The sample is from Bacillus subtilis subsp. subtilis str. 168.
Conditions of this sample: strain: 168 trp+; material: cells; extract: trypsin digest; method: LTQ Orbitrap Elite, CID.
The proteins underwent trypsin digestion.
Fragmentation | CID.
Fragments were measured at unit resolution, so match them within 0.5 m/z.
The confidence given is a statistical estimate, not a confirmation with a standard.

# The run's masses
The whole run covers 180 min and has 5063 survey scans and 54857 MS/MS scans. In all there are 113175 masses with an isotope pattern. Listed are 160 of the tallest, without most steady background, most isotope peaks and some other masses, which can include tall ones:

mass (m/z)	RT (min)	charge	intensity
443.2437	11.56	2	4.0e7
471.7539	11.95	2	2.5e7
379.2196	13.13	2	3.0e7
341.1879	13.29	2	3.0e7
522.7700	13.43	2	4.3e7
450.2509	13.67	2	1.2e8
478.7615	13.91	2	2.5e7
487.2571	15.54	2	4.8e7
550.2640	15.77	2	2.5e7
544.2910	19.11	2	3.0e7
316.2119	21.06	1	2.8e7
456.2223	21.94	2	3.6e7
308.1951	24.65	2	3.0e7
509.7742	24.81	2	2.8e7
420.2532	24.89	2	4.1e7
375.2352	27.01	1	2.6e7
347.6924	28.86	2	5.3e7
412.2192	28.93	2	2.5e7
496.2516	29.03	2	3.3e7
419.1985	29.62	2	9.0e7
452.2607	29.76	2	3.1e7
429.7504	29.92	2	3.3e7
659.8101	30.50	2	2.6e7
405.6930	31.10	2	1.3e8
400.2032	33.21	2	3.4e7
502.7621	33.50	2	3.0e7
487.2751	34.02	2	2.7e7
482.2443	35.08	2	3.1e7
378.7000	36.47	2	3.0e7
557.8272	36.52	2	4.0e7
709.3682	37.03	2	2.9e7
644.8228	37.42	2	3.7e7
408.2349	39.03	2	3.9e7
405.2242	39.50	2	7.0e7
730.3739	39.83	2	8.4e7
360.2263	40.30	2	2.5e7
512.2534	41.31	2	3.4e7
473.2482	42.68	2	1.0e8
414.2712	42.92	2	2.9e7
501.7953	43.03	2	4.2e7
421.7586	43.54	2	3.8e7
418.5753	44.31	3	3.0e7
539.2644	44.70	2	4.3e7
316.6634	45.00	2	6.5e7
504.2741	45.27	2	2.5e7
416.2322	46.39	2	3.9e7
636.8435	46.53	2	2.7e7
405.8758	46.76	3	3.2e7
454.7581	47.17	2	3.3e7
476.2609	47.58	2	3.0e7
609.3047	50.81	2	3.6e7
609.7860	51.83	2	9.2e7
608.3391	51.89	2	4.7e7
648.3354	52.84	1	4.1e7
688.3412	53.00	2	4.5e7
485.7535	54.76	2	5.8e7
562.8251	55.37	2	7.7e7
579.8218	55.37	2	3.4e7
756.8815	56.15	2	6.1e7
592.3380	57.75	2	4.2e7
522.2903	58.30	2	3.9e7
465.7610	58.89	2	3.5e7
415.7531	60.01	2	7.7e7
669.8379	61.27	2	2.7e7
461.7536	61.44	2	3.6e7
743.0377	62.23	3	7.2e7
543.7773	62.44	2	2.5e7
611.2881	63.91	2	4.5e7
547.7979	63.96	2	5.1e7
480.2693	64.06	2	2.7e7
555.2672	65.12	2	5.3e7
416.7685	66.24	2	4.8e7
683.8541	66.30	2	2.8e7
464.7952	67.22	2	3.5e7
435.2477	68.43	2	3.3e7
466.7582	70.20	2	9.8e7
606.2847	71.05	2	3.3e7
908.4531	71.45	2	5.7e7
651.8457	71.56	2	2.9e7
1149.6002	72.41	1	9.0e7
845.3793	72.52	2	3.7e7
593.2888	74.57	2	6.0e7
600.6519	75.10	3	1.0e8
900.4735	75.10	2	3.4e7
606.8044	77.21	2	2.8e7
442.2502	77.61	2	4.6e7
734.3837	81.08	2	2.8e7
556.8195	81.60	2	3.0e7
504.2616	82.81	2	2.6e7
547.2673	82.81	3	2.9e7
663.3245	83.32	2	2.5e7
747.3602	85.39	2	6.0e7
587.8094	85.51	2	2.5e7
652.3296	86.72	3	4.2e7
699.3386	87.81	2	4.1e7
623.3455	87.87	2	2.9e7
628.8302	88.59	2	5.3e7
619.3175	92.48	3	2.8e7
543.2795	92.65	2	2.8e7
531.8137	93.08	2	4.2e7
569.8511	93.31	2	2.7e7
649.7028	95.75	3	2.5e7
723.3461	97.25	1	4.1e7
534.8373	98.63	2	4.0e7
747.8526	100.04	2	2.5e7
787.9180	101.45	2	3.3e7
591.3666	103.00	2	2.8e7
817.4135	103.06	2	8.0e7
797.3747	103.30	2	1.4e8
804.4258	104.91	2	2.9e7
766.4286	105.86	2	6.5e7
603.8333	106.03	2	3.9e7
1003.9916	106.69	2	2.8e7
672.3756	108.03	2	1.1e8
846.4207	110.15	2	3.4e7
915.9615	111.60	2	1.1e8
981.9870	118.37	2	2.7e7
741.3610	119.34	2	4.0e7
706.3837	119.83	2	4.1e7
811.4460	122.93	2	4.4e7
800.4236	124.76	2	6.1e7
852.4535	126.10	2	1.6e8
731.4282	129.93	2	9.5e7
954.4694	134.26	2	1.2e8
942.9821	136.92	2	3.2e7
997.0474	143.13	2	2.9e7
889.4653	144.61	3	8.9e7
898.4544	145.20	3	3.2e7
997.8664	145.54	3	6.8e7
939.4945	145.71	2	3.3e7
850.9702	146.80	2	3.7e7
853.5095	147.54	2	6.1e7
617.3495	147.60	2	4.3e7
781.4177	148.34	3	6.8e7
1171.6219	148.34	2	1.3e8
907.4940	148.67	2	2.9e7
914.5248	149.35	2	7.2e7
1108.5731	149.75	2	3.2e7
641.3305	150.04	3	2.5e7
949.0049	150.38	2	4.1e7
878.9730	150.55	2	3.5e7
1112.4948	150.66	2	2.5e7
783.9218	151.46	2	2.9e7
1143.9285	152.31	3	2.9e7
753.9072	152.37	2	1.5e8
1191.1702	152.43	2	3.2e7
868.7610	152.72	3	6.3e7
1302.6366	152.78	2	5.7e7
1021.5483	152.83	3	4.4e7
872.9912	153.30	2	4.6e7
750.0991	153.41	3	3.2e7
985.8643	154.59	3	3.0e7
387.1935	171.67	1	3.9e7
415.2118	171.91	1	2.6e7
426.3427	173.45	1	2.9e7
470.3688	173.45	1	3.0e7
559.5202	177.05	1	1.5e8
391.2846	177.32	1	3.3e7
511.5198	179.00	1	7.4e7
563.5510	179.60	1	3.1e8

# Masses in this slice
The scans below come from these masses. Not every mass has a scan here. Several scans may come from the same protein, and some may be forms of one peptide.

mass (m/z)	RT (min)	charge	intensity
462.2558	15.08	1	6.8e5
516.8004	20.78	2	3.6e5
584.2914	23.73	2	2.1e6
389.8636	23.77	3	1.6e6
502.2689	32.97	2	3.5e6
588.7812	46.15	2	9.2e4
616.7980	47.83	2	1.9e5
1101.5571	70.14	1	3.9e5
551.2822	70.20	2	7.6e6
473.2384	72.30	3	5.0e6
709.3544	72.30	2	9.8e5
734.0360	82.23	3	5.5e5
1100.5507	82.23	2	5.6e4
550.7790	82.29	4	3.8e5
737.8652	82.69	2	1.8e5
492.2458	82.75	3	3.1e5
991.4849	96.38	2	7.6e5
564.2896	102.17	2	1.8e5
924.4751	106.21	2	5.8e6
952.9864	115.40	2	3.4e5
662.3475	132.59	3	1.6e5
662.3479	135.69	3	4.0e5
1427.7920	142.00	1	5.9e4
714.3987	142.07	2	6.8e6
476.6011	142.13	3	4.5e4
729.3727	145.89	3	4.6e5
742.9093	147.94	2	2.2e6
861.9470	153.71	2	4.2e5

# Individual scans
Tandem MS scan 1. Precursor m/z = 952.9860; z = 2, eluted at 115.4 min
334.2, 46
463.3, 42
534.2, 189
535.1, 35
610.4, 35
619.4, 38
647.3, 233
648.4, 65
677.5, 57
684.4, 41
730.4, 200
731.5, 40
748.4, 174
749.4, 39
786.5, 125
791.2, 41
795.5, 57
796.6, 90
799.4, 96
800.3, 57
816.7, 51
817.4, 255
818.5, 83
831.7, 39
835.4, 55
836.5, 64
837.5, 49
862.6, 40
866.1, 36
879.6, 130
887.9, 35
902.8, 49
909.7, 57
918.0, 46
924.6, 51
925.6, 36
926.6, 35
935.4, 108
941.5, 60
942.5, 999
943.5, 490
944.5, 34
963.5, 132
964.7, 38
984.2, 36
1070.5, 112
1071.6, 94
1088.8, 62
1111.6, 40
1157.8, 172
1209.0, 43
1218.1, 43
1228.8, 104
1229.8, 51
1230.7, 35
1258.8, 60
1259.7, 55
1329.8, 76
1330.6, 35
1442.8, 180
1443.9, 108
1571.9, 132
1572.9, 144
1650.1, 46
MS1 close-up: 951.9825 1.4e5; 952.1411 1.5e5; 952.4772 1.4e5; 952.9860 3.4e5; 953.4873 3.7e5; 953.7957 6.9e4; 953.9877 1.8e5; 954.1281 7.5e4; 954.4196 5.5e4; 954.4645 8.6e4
Explained peaks:
334.2  y2
463.3  y3
534.2  b4
535.1  b4 iso1
619.4  a5
647.3  b5
648.4  b5 iso1
730.4  b6-H2O
731.5  b6-H2O iso1
748.4  y6 or b6
786.5  b14 2+
817.4  b7-H2O
818.5  b7-H2O iso1
835.4  b7
879.6  b15 2+
924.6  y8-H2O
925.6  y8-H2O iso1
942.5  y8
943.5  y8 iso1
963.5  b8
964.7  b8 iso1
1070.5  y9
1071.6  y9 iso1
1157.8  b10 or y10
1228.8  b11
1229.8  b11 iso1
1258.8  y11
1259.7  y11 iso1
1329.8  b12
1330.6  b12 iso1
1442.8  b13
1443.9  b13 iso1
1571.9  b14
1572.9  b14 iso1
Match: [+57.0215]-VVYDITSKPPATIEWE
Reliability: 0.75

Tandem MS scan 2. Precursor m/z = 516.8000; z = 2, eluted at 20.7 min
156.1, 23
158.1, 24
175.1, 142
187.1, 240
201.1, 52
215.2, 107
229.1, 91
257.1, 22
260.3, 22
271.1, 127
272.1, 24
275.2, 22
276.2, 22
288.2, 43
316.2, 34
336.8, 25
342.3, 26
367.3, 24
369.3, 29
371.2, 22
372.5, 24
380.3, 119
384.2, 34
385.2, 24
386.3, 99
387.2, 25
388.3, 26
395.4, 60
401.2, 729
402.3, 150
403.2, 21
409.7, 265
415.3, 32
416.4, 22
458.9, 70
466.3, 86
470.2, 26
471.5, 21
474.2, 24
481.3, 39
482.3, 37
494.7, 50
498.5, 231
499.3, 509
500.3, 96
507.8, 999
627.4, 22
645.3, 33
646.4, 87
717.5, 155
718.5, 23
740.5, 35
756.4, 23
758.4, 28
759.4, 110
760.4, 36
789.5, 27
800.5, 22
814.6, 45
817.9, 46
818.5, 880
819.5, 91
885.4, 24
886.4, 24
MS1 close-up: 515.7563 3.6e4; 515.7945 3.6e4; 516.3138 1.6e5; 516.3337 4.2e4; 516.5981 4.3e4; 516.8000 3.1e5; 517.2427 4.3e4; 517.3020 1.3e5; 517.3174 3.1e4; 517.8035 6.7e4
Explained peaks:
187.1  a2
215.2  b2
275.2  y2
288.2  a3
316.2  b3
369.3  b4-H2O
388.3  y3
409.7  y7 2+
466.3  y8 2+
498.5  b5-H2O
507.8  prec-H2O 2+
627.4  b6-H2O
645.3  b6
646.4  y5
717.5  y6
718.5  y6 iso1
740.5  b7-H2O
758.4  b7
800.5  y7-H2O
818.5  y7
819.5  y7 iso1
886.4  b8
Match: TLTAEEIKK
Reliability: 0.99

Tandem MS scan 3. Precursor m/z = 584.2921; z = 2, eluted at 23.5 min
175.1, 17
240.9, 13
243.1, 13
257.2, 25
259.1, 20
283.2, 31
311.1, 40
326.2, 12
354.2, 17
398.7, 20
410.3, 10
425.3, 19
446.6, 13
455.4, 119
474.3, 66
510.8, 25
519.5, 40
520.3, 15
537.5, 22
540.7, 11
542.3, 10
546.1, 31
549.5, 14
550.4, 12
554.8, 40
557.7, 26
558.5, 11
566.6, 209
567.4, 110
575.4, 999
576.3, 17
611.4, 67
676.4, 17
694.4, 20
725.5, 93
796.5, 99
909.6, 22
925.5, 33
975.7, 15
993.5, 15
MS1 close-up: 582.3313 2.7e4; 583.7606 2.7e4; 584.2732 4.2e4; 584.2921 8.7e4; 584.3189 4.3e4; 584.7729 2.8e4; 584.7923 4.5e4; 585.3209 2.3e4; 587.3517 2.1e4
Explained peaks:
259.1  b2
398.7  y7 2+
455.4  y8 2+
474.3  y4
575.4  prec-H2O 2+
611.4  y5
676.4  b6-H2O
694.4  b6
725.5  y6
796.5  y7
909.6  y8
993.5  b9
Match: EEIANHGLER
Reliability: 0.99

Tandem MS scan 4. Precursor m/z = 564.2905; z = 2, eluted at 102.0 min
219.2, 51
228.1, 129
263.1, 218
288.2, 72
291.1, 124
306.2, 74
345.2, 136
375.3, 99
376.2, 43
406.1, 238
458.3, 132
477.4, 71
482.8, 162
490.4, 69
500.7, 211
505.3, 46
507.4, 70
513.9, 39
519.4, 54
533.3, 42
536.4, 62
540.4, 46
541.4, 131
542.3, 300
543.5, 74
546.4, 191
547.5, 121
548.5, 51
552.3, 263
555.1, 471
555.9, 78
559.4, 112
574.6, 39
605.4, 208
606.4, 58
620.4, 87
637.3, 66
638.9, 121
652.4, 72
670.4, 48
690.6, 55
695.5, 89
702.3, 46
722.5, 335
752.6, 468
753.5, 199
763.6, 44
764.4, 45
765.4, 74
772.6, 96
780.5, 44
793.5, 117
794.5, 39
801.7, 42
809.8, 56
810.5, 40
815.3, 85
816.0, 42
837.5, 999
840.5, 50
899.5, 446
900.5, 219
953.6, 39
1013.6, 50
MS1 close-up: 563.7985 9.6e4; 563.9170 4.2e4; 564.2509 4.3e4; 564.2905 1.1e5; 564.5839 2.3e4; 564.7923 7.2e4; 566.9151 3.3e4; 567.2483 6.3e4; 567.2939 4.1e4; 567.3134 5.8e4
Explained peaks:
263.1  a2
288.2  y2
291.1  b2
345.2  y3
406.1  b3
458.3  y4
500.7  y8 2+
541.4  y5-H2O
542.3  y5-NH3
543.5  y5-NH3 iso1
555.1  prec-H2O 2+
559.4  y5
670.4  b5
722.5  y6
765.4  b6-H2O
837.5  y7
840.5  b7
953.6  b8
Match: [+26.0157]-TYDYTIGIR
Reliability: 0.75

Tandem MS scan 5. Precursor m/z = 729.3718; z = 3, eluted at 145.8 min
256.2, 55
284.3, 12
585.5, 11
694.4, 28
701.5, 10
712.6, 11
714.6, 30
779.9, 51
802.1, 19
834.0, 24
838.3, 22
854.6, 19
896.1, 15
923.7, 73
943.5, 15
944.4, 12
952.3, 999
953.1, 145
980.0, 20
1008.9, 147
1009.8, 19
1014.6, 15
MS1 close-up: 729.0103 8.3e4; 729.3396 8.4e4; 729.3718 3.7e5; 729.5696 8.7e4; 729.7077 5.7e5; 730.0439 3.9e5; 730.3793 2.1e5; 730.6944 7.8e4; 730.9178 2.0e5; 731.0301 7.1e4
Explained peaks:
256.2  a2
923.7  y15 2+
952.3  y16 2+
1008.9  y17 2+
Match: [+57.0215]-IIGNEFIYVFDDEADKLK
Reliability: 0.35

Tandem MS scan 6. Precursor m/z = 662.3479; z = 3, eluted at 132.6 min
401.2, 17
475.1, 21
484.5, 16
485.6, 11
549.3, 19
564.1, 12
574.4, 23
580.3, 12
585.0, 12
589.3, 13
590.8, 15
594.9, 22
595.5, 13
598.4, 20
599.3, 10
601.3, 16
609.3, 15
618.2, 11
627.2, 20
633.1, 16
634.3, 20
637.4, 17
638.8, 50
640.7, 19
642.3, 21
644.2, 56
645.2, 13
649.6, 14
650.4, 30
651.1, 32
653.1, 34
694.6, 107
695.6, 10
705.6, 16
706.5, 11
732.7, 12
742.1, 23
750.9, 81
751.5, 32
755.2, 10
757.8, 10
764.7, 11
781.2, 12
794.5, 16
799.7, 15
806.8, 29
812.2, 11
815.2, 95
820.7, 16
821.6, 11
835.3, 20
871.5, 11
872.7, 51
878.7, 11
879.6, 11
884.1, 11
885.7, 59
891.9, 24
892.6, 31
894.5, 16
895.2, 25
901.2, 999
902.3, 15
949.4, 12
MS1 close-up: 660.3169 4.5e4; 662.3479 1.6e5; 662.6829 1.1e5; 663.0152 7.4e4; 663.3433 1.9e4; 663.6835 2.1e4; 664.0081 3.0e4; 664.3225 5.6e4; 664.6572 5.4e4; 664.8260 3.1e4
Explained peaks:
634.3  y5-H2O
694.6  y11 2+
750.9  y12 2+
815.2  y13 2+
872.7  y14 2+
901.2  y15 2+
Match: AIGDQLTC[+57.0215]IFVDH[+57.0215]GLLR
Reliability: 0.40
Alternatives: AIGDQLTC[+57.0215]IFVD[+57.0215]HGLLR 0.35

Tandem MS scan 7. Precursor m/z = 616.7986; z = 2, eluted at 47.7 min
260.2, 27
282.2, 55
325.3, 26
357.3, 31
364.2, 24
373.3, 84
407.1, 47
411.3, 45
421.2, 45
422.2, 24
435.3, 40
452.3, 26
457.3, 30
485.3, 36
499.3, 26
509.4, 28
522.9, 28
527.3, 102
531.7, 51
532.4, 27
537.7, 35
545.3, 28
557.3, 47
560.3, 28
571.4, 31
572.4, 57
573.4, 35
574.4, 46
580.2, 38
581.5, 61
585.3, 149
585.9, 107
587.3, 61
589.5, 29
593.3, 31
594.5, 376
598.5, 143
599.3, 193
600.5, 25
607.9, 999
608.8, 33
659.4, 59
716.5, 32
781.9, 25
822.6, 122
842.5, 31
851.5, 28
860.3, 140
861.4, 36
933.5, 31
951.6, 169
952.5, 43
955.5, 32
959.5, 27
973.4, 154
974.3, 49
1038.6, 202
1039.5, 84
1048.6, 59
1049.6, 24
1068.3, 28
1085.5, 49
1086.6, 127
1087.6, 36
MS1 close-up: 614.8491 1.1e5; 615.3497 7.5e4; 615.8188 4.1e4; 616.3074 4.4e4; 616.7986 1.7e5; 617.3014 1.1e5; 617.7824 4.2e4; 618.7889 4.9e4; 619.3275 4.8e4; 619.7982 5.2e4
Explained peaks:
260.2  y2
282.2  b2
373.3  y3
411.3  b3
574.4  b4
607.9  prec-H2O 2+
659.4  y6
822.6  y7
860.3  b7
861.4  b7 iso1
933.5  y8-H2O
951.6  y8
952.5  y8 iso1
955.5  b8-H2O
973.4  b8
974.3  b8 iso1
1038.6  y9
1039.5  y9 iso1
1086.6  b9
1087.6  b9 iso1
Match: [+57.0215]-HSEYGNDLLK
Reliability: 0.65
Alternatives: H[+57.0215]SEYGNDLLK 0.25

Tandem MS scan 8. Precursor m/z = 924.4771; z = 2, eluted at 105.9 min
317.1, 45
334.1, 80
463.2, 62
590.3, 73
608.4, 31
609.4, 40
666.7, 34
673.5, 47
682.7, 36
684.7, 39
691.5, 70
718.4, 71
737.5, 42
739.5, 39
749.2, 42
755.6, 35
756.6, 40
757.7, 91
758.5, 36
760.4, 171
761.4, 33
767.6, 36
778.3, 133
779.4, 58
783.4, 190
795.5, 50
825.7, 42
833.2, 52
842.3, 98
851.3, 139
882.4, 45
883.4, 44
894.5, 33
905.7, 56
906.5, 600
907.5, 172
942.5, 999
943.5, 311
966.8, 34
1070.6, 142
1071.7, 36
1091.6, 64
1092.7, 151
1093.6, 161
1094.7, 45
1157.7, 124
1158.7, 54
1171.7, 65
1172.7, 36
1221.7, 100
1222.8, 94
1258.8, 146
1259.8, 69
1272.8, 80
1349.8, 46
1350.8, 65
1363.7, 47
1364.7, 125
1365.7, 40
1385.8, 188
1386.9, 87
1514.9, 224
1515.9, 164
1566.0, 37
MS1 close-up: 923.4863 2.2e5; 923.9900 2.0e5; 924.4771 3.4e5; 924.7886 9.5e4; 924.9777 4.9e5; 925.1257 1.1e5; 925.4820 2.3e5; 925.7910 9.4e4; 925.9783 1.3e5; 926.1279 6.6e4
Explained peaks:
317.1  y2-NH3
334.1  y2
463.2  y3
590.3  b5
673.5  b6-H2O
691.5  b6
760.4  b7-H2O
778.3  b7
779.4  b7 iso1
851.3  b15 2+
906.5  b8
907.5  b8 iso1
942.5  y8
943.5  y8 iso1
1070.6  y9
1071.7  y9 iso1
1157.7  y10
1158.7  y10 iso1
1171.7  b11
1172.7  b11 iso1
1258.8  y11
1259.8  y11 iso1
1272.8  b12
1385.8  b13
1386.9  b13 iso1
1514.9  b14
1515.9  b14 iso1
Match: VVYDITSKPPATIEWE
Reliability: 0.99

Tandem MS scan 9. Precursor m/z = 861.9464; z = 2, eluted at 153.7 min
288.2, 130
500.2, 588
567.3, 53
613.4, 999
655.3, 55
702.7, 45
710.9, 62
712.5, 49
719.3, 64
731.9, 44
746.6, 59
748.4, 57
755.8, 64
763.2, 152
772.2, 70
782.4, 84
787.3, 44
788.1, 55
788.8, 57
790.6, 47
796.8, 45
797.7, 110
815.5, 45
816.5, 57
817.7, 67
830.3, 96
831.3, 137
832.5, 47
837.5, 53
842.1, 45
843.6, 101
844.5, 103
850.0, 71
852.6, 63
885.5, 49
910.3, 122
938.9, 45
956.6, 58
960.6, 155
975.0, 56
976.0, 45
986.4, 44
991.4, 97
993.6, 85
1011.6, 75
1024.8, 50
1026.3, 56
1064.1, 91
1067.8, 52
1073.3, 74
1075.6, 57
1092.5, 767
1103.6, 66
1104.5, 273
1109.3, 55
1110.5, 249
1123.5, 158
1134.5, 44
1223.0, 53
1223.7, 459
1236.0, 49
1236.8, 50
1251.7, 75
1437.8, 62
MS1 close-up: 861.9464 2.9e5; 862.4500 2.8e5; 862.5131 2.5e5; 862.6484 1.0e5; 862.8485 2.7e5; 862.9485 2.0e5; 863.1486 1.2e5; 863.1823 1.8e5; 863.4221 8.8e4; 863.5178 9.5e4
Explained peaks:
288.2  y2
500.2  y4
613.4  y5
712.5  y6
763.2  b5
910.3  b6
960.6  y8
1011.6  b7
1092.5  b8-H2O
1110.5  b8
1123.5  y9
1223.7  b9
1251.7  y10
1437.8  y11
Match: [+57.0215]-DIWQYFTVLPDIR
Reliability: 0.70

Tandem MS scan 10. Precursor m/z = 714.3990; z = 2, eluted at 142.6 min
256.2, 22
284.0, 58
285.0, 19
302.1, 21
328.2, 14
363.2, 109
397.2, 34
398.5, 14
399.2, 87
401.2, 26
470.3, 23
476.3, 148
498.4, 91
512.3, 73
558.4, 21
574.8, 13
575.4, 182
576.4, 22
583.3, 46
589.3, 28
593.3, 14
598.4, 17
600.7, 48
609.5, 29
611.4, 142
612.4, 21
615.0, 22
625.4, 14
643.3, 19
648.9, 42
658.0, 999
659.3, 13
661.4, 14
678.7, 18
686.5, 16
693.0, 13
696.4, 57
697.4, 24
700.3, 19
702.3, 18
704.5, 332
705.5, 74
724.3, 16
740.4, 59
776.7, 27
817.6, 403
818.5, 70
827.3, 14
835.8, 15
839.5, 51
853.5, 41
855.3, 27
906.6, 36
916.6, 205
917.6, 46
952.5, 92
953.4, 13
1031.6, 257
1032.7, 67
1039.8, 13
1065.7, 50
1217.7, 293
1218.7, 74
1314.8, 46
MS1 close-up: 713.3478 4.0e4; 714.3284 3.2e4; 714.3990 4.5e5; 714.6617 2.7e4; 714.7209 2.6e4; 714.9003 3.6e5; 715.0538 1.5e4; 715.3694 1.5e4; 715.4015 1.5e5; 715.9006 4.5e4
Explained peaks:
363.2  y3
397.2  b3
476.3  y4
512.3  b4
558.4  y5-NH3
575.4  y5
576.4  y5 iso1
583.3  a5
609.5  y10 2+
611.4  b5
612.4  b5 iso1
648.9  y11-H2O 2+
658.0  y11 2+
696.4  a6
704.5  y6
817.6  y7
818.5  y7 iso1
853.5  b7
916.6  y8
917.6  y8 iso1
952.5  b8
953.4  b8 iso1
1031.6  y9
1032.7  y9 iso1
1065.7  b9
1217.7  y10
1218.7  y10 iso1
1314.8  y11
Match: IPWDVLEVISTR
Reliability: 0.99

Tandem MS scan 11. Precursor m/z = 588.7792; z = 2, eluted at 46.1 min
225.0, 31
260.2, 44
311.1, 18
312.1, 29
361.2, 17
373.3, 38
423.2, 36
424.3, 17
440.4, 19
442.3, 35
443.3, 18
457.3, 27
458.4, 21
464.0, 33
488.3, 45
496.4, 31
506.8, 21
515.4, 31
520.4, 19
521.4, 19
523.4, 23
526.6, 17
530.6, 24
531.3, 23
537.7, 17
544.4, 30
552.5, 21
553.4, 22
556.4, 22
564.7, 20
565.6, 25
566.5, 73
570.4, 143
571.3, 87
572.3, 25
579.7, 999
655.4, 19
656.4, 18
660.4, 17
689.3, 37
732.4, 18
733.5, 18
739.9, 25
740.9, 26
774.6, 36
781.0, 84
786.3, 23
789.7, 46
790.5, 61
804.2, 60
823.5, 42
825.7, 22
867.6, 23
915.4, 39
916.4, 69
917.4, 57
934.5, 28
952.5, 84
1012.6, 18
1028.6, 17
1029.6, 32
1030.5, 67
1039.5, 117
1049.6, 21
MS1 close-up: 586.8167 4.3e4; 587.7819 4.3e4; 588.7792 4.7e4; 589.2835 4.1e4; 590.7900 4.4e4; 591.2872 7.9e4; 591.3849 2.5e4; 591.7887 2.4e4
Explained peaks:
260.2  y2
373.3  y3
488.3  y4
579.7  prec-H2O 2+
689.3  b6
786.3  b7-H2O
804.2  b7
823.5  y7
934.5  y8-H2O
952.5  y8
1030.5  b9
1039.5  y9
Match: HSEYGN[+0.9840]DLLK
Reliability: 0.98

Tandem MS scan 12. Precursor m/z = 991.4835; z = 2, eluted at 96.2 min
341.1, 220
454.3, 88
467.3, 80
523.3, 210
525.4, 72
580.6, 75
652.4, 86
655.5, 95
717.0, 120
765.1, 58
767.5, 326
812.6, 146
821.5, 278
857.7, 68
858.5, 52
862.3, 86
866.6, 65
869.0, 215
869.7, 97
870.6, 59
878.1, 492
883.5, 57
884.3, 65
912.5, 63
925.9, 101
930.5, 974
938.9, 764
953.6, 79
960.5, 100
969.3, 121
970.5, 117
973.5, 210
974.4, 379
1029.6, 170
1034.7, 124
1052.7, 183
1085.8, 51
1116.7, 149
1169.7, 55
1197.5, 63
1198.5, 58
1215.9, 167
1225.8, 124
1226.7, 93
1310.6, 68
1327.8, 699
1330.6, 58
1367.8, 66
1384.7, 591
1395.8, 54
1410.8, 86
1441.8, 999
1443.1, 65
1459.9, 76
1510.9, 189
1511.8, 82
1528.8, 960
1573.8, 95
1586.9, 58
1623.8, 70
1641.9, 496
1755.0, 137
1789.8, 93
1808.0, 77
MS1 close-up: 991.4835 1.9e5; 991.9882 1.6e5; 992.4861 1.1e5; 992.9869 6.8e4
Explained peaks:
454.3  b4
523.3  y4
580.6  b6-H2O
652.4  y5
655.5  b7
765.1  y14 2+
767.5  y6
812.6  y15-H2O 2+
821.5  y15 2+
866.6  b9
878.1  y16 2+
912.5  y7-H2O
930.5  y7
953.6  b10
1029.6  y8
1034.7  b11-H2O
1052.7  b11
1116.7  y9
1215.9  b12
1310.6  y11-NH3
1327.8  y11
1367.8  y12-NH3
1384.7  y12
1441.8  y13
1459.9  b14
1510.9  y14-H2O
1528.8  y14
1573.8  b15
1623.8  y15-H2O
1641.9  y15
1755.0  y16
1808.0  b17
Match: [+57.0215]-GIILSGGPNSVYDENSFR
Reliability: 0.65

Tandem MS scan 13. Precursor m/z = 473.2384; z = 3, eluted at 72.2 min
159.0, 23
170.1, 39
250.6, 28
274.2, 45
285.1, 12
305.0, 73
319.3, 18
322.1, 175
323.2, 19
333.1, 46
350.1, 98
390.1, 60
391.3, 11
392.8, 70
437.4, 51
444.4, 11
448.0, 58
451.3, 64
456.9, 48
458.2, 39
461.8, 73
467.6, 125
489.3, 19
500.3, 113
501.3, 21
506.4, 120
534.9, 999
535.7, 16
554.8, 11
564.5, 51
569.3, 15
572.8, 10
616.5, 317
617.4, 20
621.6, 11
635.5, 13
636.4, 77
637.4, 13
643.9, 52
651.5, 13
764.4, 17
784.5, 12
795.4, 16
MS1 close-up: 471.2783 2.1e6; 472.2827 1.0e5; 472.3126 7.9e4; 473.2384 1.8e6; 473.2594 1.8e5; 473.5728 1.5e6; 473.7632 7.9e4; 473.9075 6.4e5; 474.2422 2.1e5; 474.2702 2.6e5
Explained peaks:
250.6  y4 2+
274.2  y2
305.0  y7 3+
322.1  a2
350.1  b2
392.8  y6 2+
456.9  y7 2+
467.6  prec-H2O 3+
500.3  y4
501.3  y4 iso1
506.4  y8 2+ or b4
534.9  y9 2+
616.5  y10 2+
Match: WYGVQFHPEVR
Reliability: 0.99

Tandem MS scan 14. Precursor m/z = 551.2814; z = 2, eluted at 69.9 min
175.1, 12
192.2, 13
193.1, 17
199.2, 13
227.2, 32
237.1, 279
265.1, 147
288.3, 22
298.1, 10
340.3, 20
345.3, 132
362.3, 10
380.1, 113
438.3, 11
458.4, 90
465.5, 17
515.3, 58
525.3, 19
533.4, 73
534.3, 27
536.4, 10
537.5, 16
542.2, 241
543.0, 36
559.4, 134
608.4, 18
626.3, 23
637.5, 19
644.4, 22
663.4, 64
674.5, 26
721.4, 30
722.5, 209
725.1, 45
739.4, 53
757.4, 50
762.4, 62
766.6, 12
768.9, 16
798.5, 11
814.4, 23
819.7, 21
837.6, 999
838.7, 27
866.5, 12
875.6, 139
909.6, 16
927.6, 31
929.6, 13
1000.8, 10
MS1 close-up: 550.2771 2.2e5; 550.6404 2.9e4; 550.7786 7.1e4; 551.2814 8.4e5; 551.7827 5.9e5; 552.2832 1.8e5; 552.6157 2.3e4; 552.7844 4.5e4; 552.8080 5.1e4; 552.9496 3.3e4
Explained peaks:
237.1  a2
265.1  b2
288.3  y2
345.3  y3
380.1  b3
458.4  y4
515.3  a4
542.2  prec-H2O 2+
559.4  y5
626.3  b5-H2O
644.4  b5
722.5  y6
739.4  b6-H2O
757.4  b6
814.4  b7
837.6  y7
838.7  y7 iso1
927.6  b8
Match: TYDYTIGIR
Reliability: 0.99

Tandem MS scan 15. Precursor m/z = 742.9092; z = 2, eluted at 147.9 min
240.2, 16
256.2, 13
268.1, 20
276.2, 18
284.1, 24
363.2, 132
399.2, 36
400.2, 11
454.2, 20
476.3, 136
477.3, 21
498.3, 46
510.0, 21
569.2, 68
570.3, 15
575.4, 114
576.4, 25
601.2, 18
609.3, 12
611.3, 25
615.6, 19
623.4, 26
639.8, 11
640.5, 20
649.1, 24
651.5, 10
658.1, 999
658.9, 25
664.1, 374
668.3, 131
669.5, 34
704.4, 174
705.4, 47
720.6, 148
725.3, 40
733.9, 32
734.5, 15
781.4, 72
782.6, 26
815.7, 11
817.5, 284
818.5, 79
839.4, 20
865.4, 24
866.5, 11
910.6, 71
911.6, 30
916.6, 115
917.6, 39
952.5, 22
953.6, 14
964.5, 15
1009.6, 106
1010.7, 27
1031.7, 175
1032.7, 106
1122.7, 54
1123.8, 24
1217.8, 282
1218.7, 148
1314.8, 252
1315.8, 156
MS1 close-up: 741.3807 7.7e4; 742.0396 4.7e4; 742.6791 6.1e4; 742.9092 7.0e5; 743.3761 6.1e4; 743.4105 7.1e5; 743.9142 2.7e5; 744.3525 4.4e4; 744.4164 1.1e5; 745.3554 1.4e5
Relative to scan 10, the neutral mass is about 57.02 Da heavier. Shared peaks include scan 10's y5, y6, y7, y8, y9, y10, y11 and y11 2+. Moved by the same mass: that scan's b3 to 454.2, b4 to 569.2, b5 to 668.3, b7 to 910.6, b8 to 1009.6.
Explained peaks:
240.2  a2
276.2  y2
363.2  y3
454.2  b3
476.3  y4
477.3  y4 iso1
569.2  b4
570.3  b4 iso1
575.4  y5
576.4  y5 iso1
640.5  a5
658.1  y11 2+
668.3  b5
669.5  b5 iso1
704.4  y6
705.4  y6 iso1
733.9  prec-H2O 2+
781.4  b6
782.6  b6 iso1
817.5  y7
818.5  y7 iso1
910.6  b7
911.6  b7 iso1
916.6  y8
917.6  y8 iso1
1009.6  b8
1010.7  b8 iso1
1031.7  y9
1032.7  y9 iso1
1122.7  b9
1123.8  b9 iso1
1217.8  y10
1218.7  y10 iso1
1314.8  y11
1315.8  y11 iso1
Match: [+57.0215]-IPWDVLEVISTR
Reliability: 0.85

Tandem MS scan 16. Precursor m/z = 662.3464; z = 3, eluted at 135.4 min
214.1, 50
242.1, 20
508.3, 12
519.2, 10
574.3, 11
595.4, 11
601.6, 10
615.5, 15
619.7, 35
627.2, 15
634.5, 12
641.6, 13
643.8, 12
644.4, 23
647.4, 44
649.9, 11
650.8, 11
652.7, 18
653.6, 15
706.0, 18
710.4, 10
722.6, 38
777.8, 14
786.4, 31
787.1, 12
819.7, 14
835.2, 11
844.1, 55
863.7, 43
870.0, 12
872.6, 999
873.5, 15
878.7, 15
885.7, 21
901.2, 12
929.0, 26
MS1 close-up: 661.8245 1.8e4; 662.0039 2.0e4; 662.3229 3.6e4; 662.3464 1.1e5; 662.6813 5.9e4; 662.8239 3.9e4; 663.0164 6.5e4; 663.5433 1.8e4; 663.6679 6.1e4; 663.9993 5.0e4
Explained peaks:
214.1  a2
242.1  b2
619.7  y16 3+
722.6  y12 2+
786.4  y13 2+
844.1  y14 2+
863.7  y15-H2O 2+
872.6  y15 2+
929.0  y16 2+
Match: [+57.0215]-AIGDQLTC[+57.0215]IFVDHGLLR
Reliability: 0.80

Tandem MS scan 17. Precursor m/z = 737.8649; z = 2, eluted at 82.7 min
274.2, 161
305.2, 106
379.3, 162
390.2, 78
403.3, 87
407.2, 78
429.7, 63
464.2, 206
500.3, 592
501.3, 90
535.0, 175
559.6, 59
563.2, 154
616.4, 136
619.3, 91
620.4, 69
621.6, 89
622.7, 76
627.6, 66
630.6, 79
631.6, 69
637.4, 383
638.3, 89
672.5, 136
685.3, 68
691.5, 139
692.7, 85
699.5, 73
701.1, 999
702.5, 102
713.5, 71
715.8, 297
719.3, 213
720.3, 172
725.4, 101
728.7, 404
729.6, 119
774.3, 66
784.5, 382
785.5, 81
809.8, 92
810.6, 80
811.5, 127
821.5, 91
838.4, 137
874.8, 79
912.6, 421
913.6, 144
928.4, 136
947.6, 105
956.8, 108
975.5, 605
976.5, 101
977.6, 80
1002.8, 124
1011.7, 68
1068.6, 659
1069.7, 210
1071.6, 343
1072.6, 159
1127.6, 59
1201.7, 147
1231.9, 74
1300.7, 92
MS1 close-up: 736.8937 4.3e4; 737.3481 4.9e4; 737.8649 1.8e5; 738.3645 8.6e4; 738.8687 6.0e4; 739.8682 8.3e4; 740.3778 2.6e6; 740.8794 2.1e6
Against scan 13, the neutral mass is about 57.02 Da heavier. The peaks in common include scan 13's y2, y4, y9 2+ and y10 2+. Shifted by that mass: that scan's b2 to 407.2.
Explained peaks:
274.2  y2
379.3  a2
390.2  b2-NH3
403.3  y3
407.2  b2
464.2  b3
500.3  y4
501.3  y4 iso1
535.0  y9 2+
563.2  b4
616.4  y10 2+
637.4  y5
638.3  y5 iso1
691.5  b5
728.7  prec-H2O 2+
784.5  y6
785.5  y6 iso1
821.5  b6-NH3
838.4  b6
912.6  y7
913.6  y7 iso1
975.5  b7
976.5  b7 iso1
1011.7  y8
1068.6  y9
1069.7  y9 iso1
1072.6  b8
1201.7  b9
1231.9  y10
1300.7  b10
Match: [+57.0215]-WYGVQFHPEVR
Reliability: 0.90

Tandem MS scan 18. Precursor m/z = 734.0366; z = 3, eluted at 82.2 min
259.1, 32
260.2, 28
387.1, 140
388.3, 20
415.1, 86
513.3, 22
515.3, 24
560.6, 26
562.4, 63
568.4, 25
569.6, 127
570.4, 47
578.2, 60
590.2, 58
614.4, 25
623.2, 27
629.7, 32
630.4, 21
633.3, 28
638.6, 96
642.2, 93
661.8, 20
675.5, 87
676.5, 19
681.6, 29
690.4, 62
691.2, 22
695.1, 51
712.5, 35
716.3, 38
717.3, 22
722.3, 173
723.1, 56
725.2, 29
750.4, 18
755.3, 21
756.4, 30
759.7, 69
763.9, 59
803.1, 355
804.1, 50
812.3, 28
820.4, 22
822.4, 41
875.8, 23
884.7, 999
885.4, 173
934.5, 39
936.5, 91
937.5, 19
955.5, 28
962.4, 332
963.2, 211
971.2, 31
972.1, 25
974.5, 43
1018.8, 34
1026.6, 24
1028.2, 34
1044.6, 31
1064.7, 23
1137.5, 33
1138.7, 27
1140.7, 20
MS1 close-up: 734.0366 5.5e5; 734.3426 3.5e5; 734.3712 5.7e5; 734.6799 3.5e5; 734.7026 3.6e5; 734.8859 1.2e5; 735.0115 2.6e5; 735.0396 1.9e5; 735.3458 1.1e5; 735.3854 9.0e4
Explained peaks:
259.1  b2-H2O
415.1  b4-H2O
569.6  y10 2+
638.6  y11 2+
642.2  y17 3+
803.1  y14 2+
812.3  b7
884.7  y15 2+
962.4  y17 2+
971.2  b17 2+
Match: EFGVYSELHPHTLTAEEIK
Reliability: 0.99

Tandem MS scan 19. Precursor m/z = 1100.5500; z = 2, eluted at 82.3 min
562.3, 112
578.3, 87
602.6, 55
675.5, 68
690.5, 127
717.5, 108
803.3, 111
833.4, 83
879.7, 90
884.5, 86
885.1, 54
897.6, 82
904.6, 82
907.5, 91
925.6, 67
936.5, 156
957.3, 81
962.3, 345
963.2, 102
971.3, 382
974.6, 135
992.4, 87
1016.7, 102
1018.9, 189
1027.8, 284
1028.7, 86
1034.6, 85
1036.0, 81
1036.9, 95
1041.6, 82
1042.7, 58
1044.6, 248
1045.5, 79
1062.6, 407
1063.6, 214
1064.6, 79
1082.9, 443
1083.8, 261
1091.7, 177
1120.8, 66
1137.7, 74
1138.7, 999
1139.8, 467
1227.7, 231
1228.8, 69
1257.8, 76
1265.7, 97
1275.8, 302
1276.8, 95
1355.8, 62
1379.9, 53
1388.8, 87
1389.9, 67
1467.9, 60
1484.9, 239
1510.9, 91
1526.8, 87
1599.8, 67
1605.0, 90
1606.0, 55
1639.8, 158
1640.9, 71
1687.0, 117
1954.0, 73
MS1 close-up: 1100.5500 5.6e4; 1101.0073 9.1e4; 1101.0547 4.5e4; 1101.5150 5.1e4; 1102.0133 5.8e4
Explained peaks:
578.3  b5-H2O
690.5  y6
884.5  y15 2+
897.6  a8 or b16-H2O 2+
904.6  y8
907.5  b8-H2O
925.6  b8
962.3  b17-H2O 2+ or y17 2+
971.3  b17 2+
1034.6  a9
1041.6  y9
1042.7  y9 iso1
1044.6  b9-H2O
1045.5  b9-H2O iso1
1062.6  b9
1063.6  b9 iso1
1091.7  prec-H2O 2+
1120.8  y10-H2O
1138.7  y10
1139.8  y10 iso1
1257.8  y11-H2O
1275.8  y11
1276.8  y11 iso1
1379.9  b12-H2O
1388.8  y12
1389.9  y12 iso1
1510.9  b13
1605.0  y14
1606.0  y14 iso1
Match: EFGVYSELHPHTLTAEEIK
Reliability: 0.99

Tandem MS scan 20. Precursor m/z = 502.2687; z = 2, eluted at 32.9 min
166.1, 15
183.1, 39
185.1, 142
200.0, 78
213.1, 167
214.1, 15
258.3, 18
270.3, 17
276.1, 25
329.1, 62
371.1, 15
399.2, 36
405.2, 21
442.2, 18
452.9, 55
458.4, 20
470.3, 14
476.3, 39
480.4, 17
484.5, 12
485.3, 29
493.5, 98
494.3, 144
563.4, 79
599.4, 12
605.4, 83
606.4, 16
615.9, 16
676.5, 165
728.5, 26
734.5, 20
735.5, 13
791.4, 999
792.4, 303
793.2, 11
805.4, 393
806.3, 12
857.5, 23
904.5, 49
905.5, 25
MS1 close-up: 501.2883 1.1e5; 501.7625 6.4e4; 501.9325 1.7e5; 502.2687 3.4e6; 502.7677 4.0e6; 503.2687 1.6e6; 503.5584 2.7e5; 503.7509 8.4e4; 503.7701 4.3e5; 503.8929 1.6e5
Explained peaks:
185.1  a2
213.1  b2
276.1  y2
399.2  b4
405.2  y3
452.9  y8 2+
493.5  prec-H2O 2+
599.4  b6
605.4  y5
606.4  y5 iso1
728.5  b7
734.5  y6
791.4  y7
792.4  y7 iso1
857.5  b8
904.5  y8
905.5  y8 iso1
Match: VLGEVTEEK
Reliability: 0.99

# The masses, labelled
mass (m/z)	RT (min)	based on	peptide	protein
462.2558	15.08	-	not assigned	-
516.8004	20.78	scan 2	TLTAEEIKK	guaA
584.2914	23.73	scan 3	EEIANHGLER	guaA
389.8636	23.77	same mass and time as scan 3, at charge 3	EEIANHGLER	guaA
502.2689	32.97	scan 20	VLGEVTEEK	guaA
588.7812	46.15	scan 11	HSEYGN[+0.9840]DLLK	guaA
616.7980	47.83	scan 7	[+57.0215]-HSEYGNDLLK (site uncertain)	guaA
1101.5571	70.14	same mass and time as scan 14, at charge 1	TYDYTIGIR	guaA
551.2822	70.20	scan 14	TYDYTIGIR	guaA
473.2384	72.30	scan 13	WYGVQFHPEVR	guaA
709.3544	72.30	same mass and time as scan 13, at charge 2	WYGVQFHPEVR	guaA
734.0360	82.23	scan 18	EFGVYSELHPHTLTAEEIK	guaA
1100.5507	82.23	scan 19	EFGVYSELHPHTLTAEEIK	guaA
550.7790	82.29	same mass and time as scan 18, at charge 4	EFGVYSELHPHTLTAEEIK	guaA
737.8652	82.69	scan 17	[+57.0215]-WYGVQFHPEVR	guaA
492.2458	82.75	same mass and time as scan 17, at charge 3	[+57.0215]-WYGVQFHPEVR	guaA
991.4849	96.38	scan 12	[+57.0215]-GIILSGGPNSVYDENSFR (uncertain)	guaA, if the peptide is right
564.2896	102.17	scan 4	[+26.0157]-TYDYTIGIR (uncertain)	guaA, if the peptide is right
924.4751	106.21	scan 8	VVYDITSKPPATIEWE	guaA
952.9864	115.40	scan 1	[+57.0215]-VVYDITSKPPATIEWE (uncertain)	guaA, if the peptide is right
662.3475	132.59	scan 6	AIGDQLTC[+57.0215]IFVDH[+57.0215]GLLR (only a guess)	guaA, if the peptide is right
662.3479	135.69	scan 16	[+57.0215]-AIGDQLTC[+57.0215]IFVDHGLLR (uncertain)	guaA, if the peptide is right
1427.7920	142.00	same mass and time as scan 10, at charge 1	IPWDVLEVISTR	guaA
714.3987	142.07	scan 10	IPWDVLEVISTR	guaA
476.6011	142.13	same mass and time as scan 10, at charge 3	IPWDVLEVISTR	guaA
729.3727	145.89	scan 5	[+57.0215]-IIGNEFIYVFDDEADKLK (only a guess)	guaA, if the peptide is right
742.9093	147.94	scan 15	[+57.0215]-IPWDVLEVISTR	guaA
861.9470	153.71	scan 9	[+57.0215]-DIWQYFTVLPDIR (uncertain)	guaA, if the peptide is right

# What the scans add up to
- Scans 2, 3, 7, 8, 10, 11, 13, 14, 15, 17, 18, 19 and 20: 9 peptides of GMP synthase [glutamine-hydrolyzing] (guaA, P29727). These scans cover residues 28-47, 166-186, 400-408, 421-430, 453-461, 476-487 and 498-513 of its 513 residues. Scans 1, 4, 5, 6, 9, 12 and 16 may belong here too.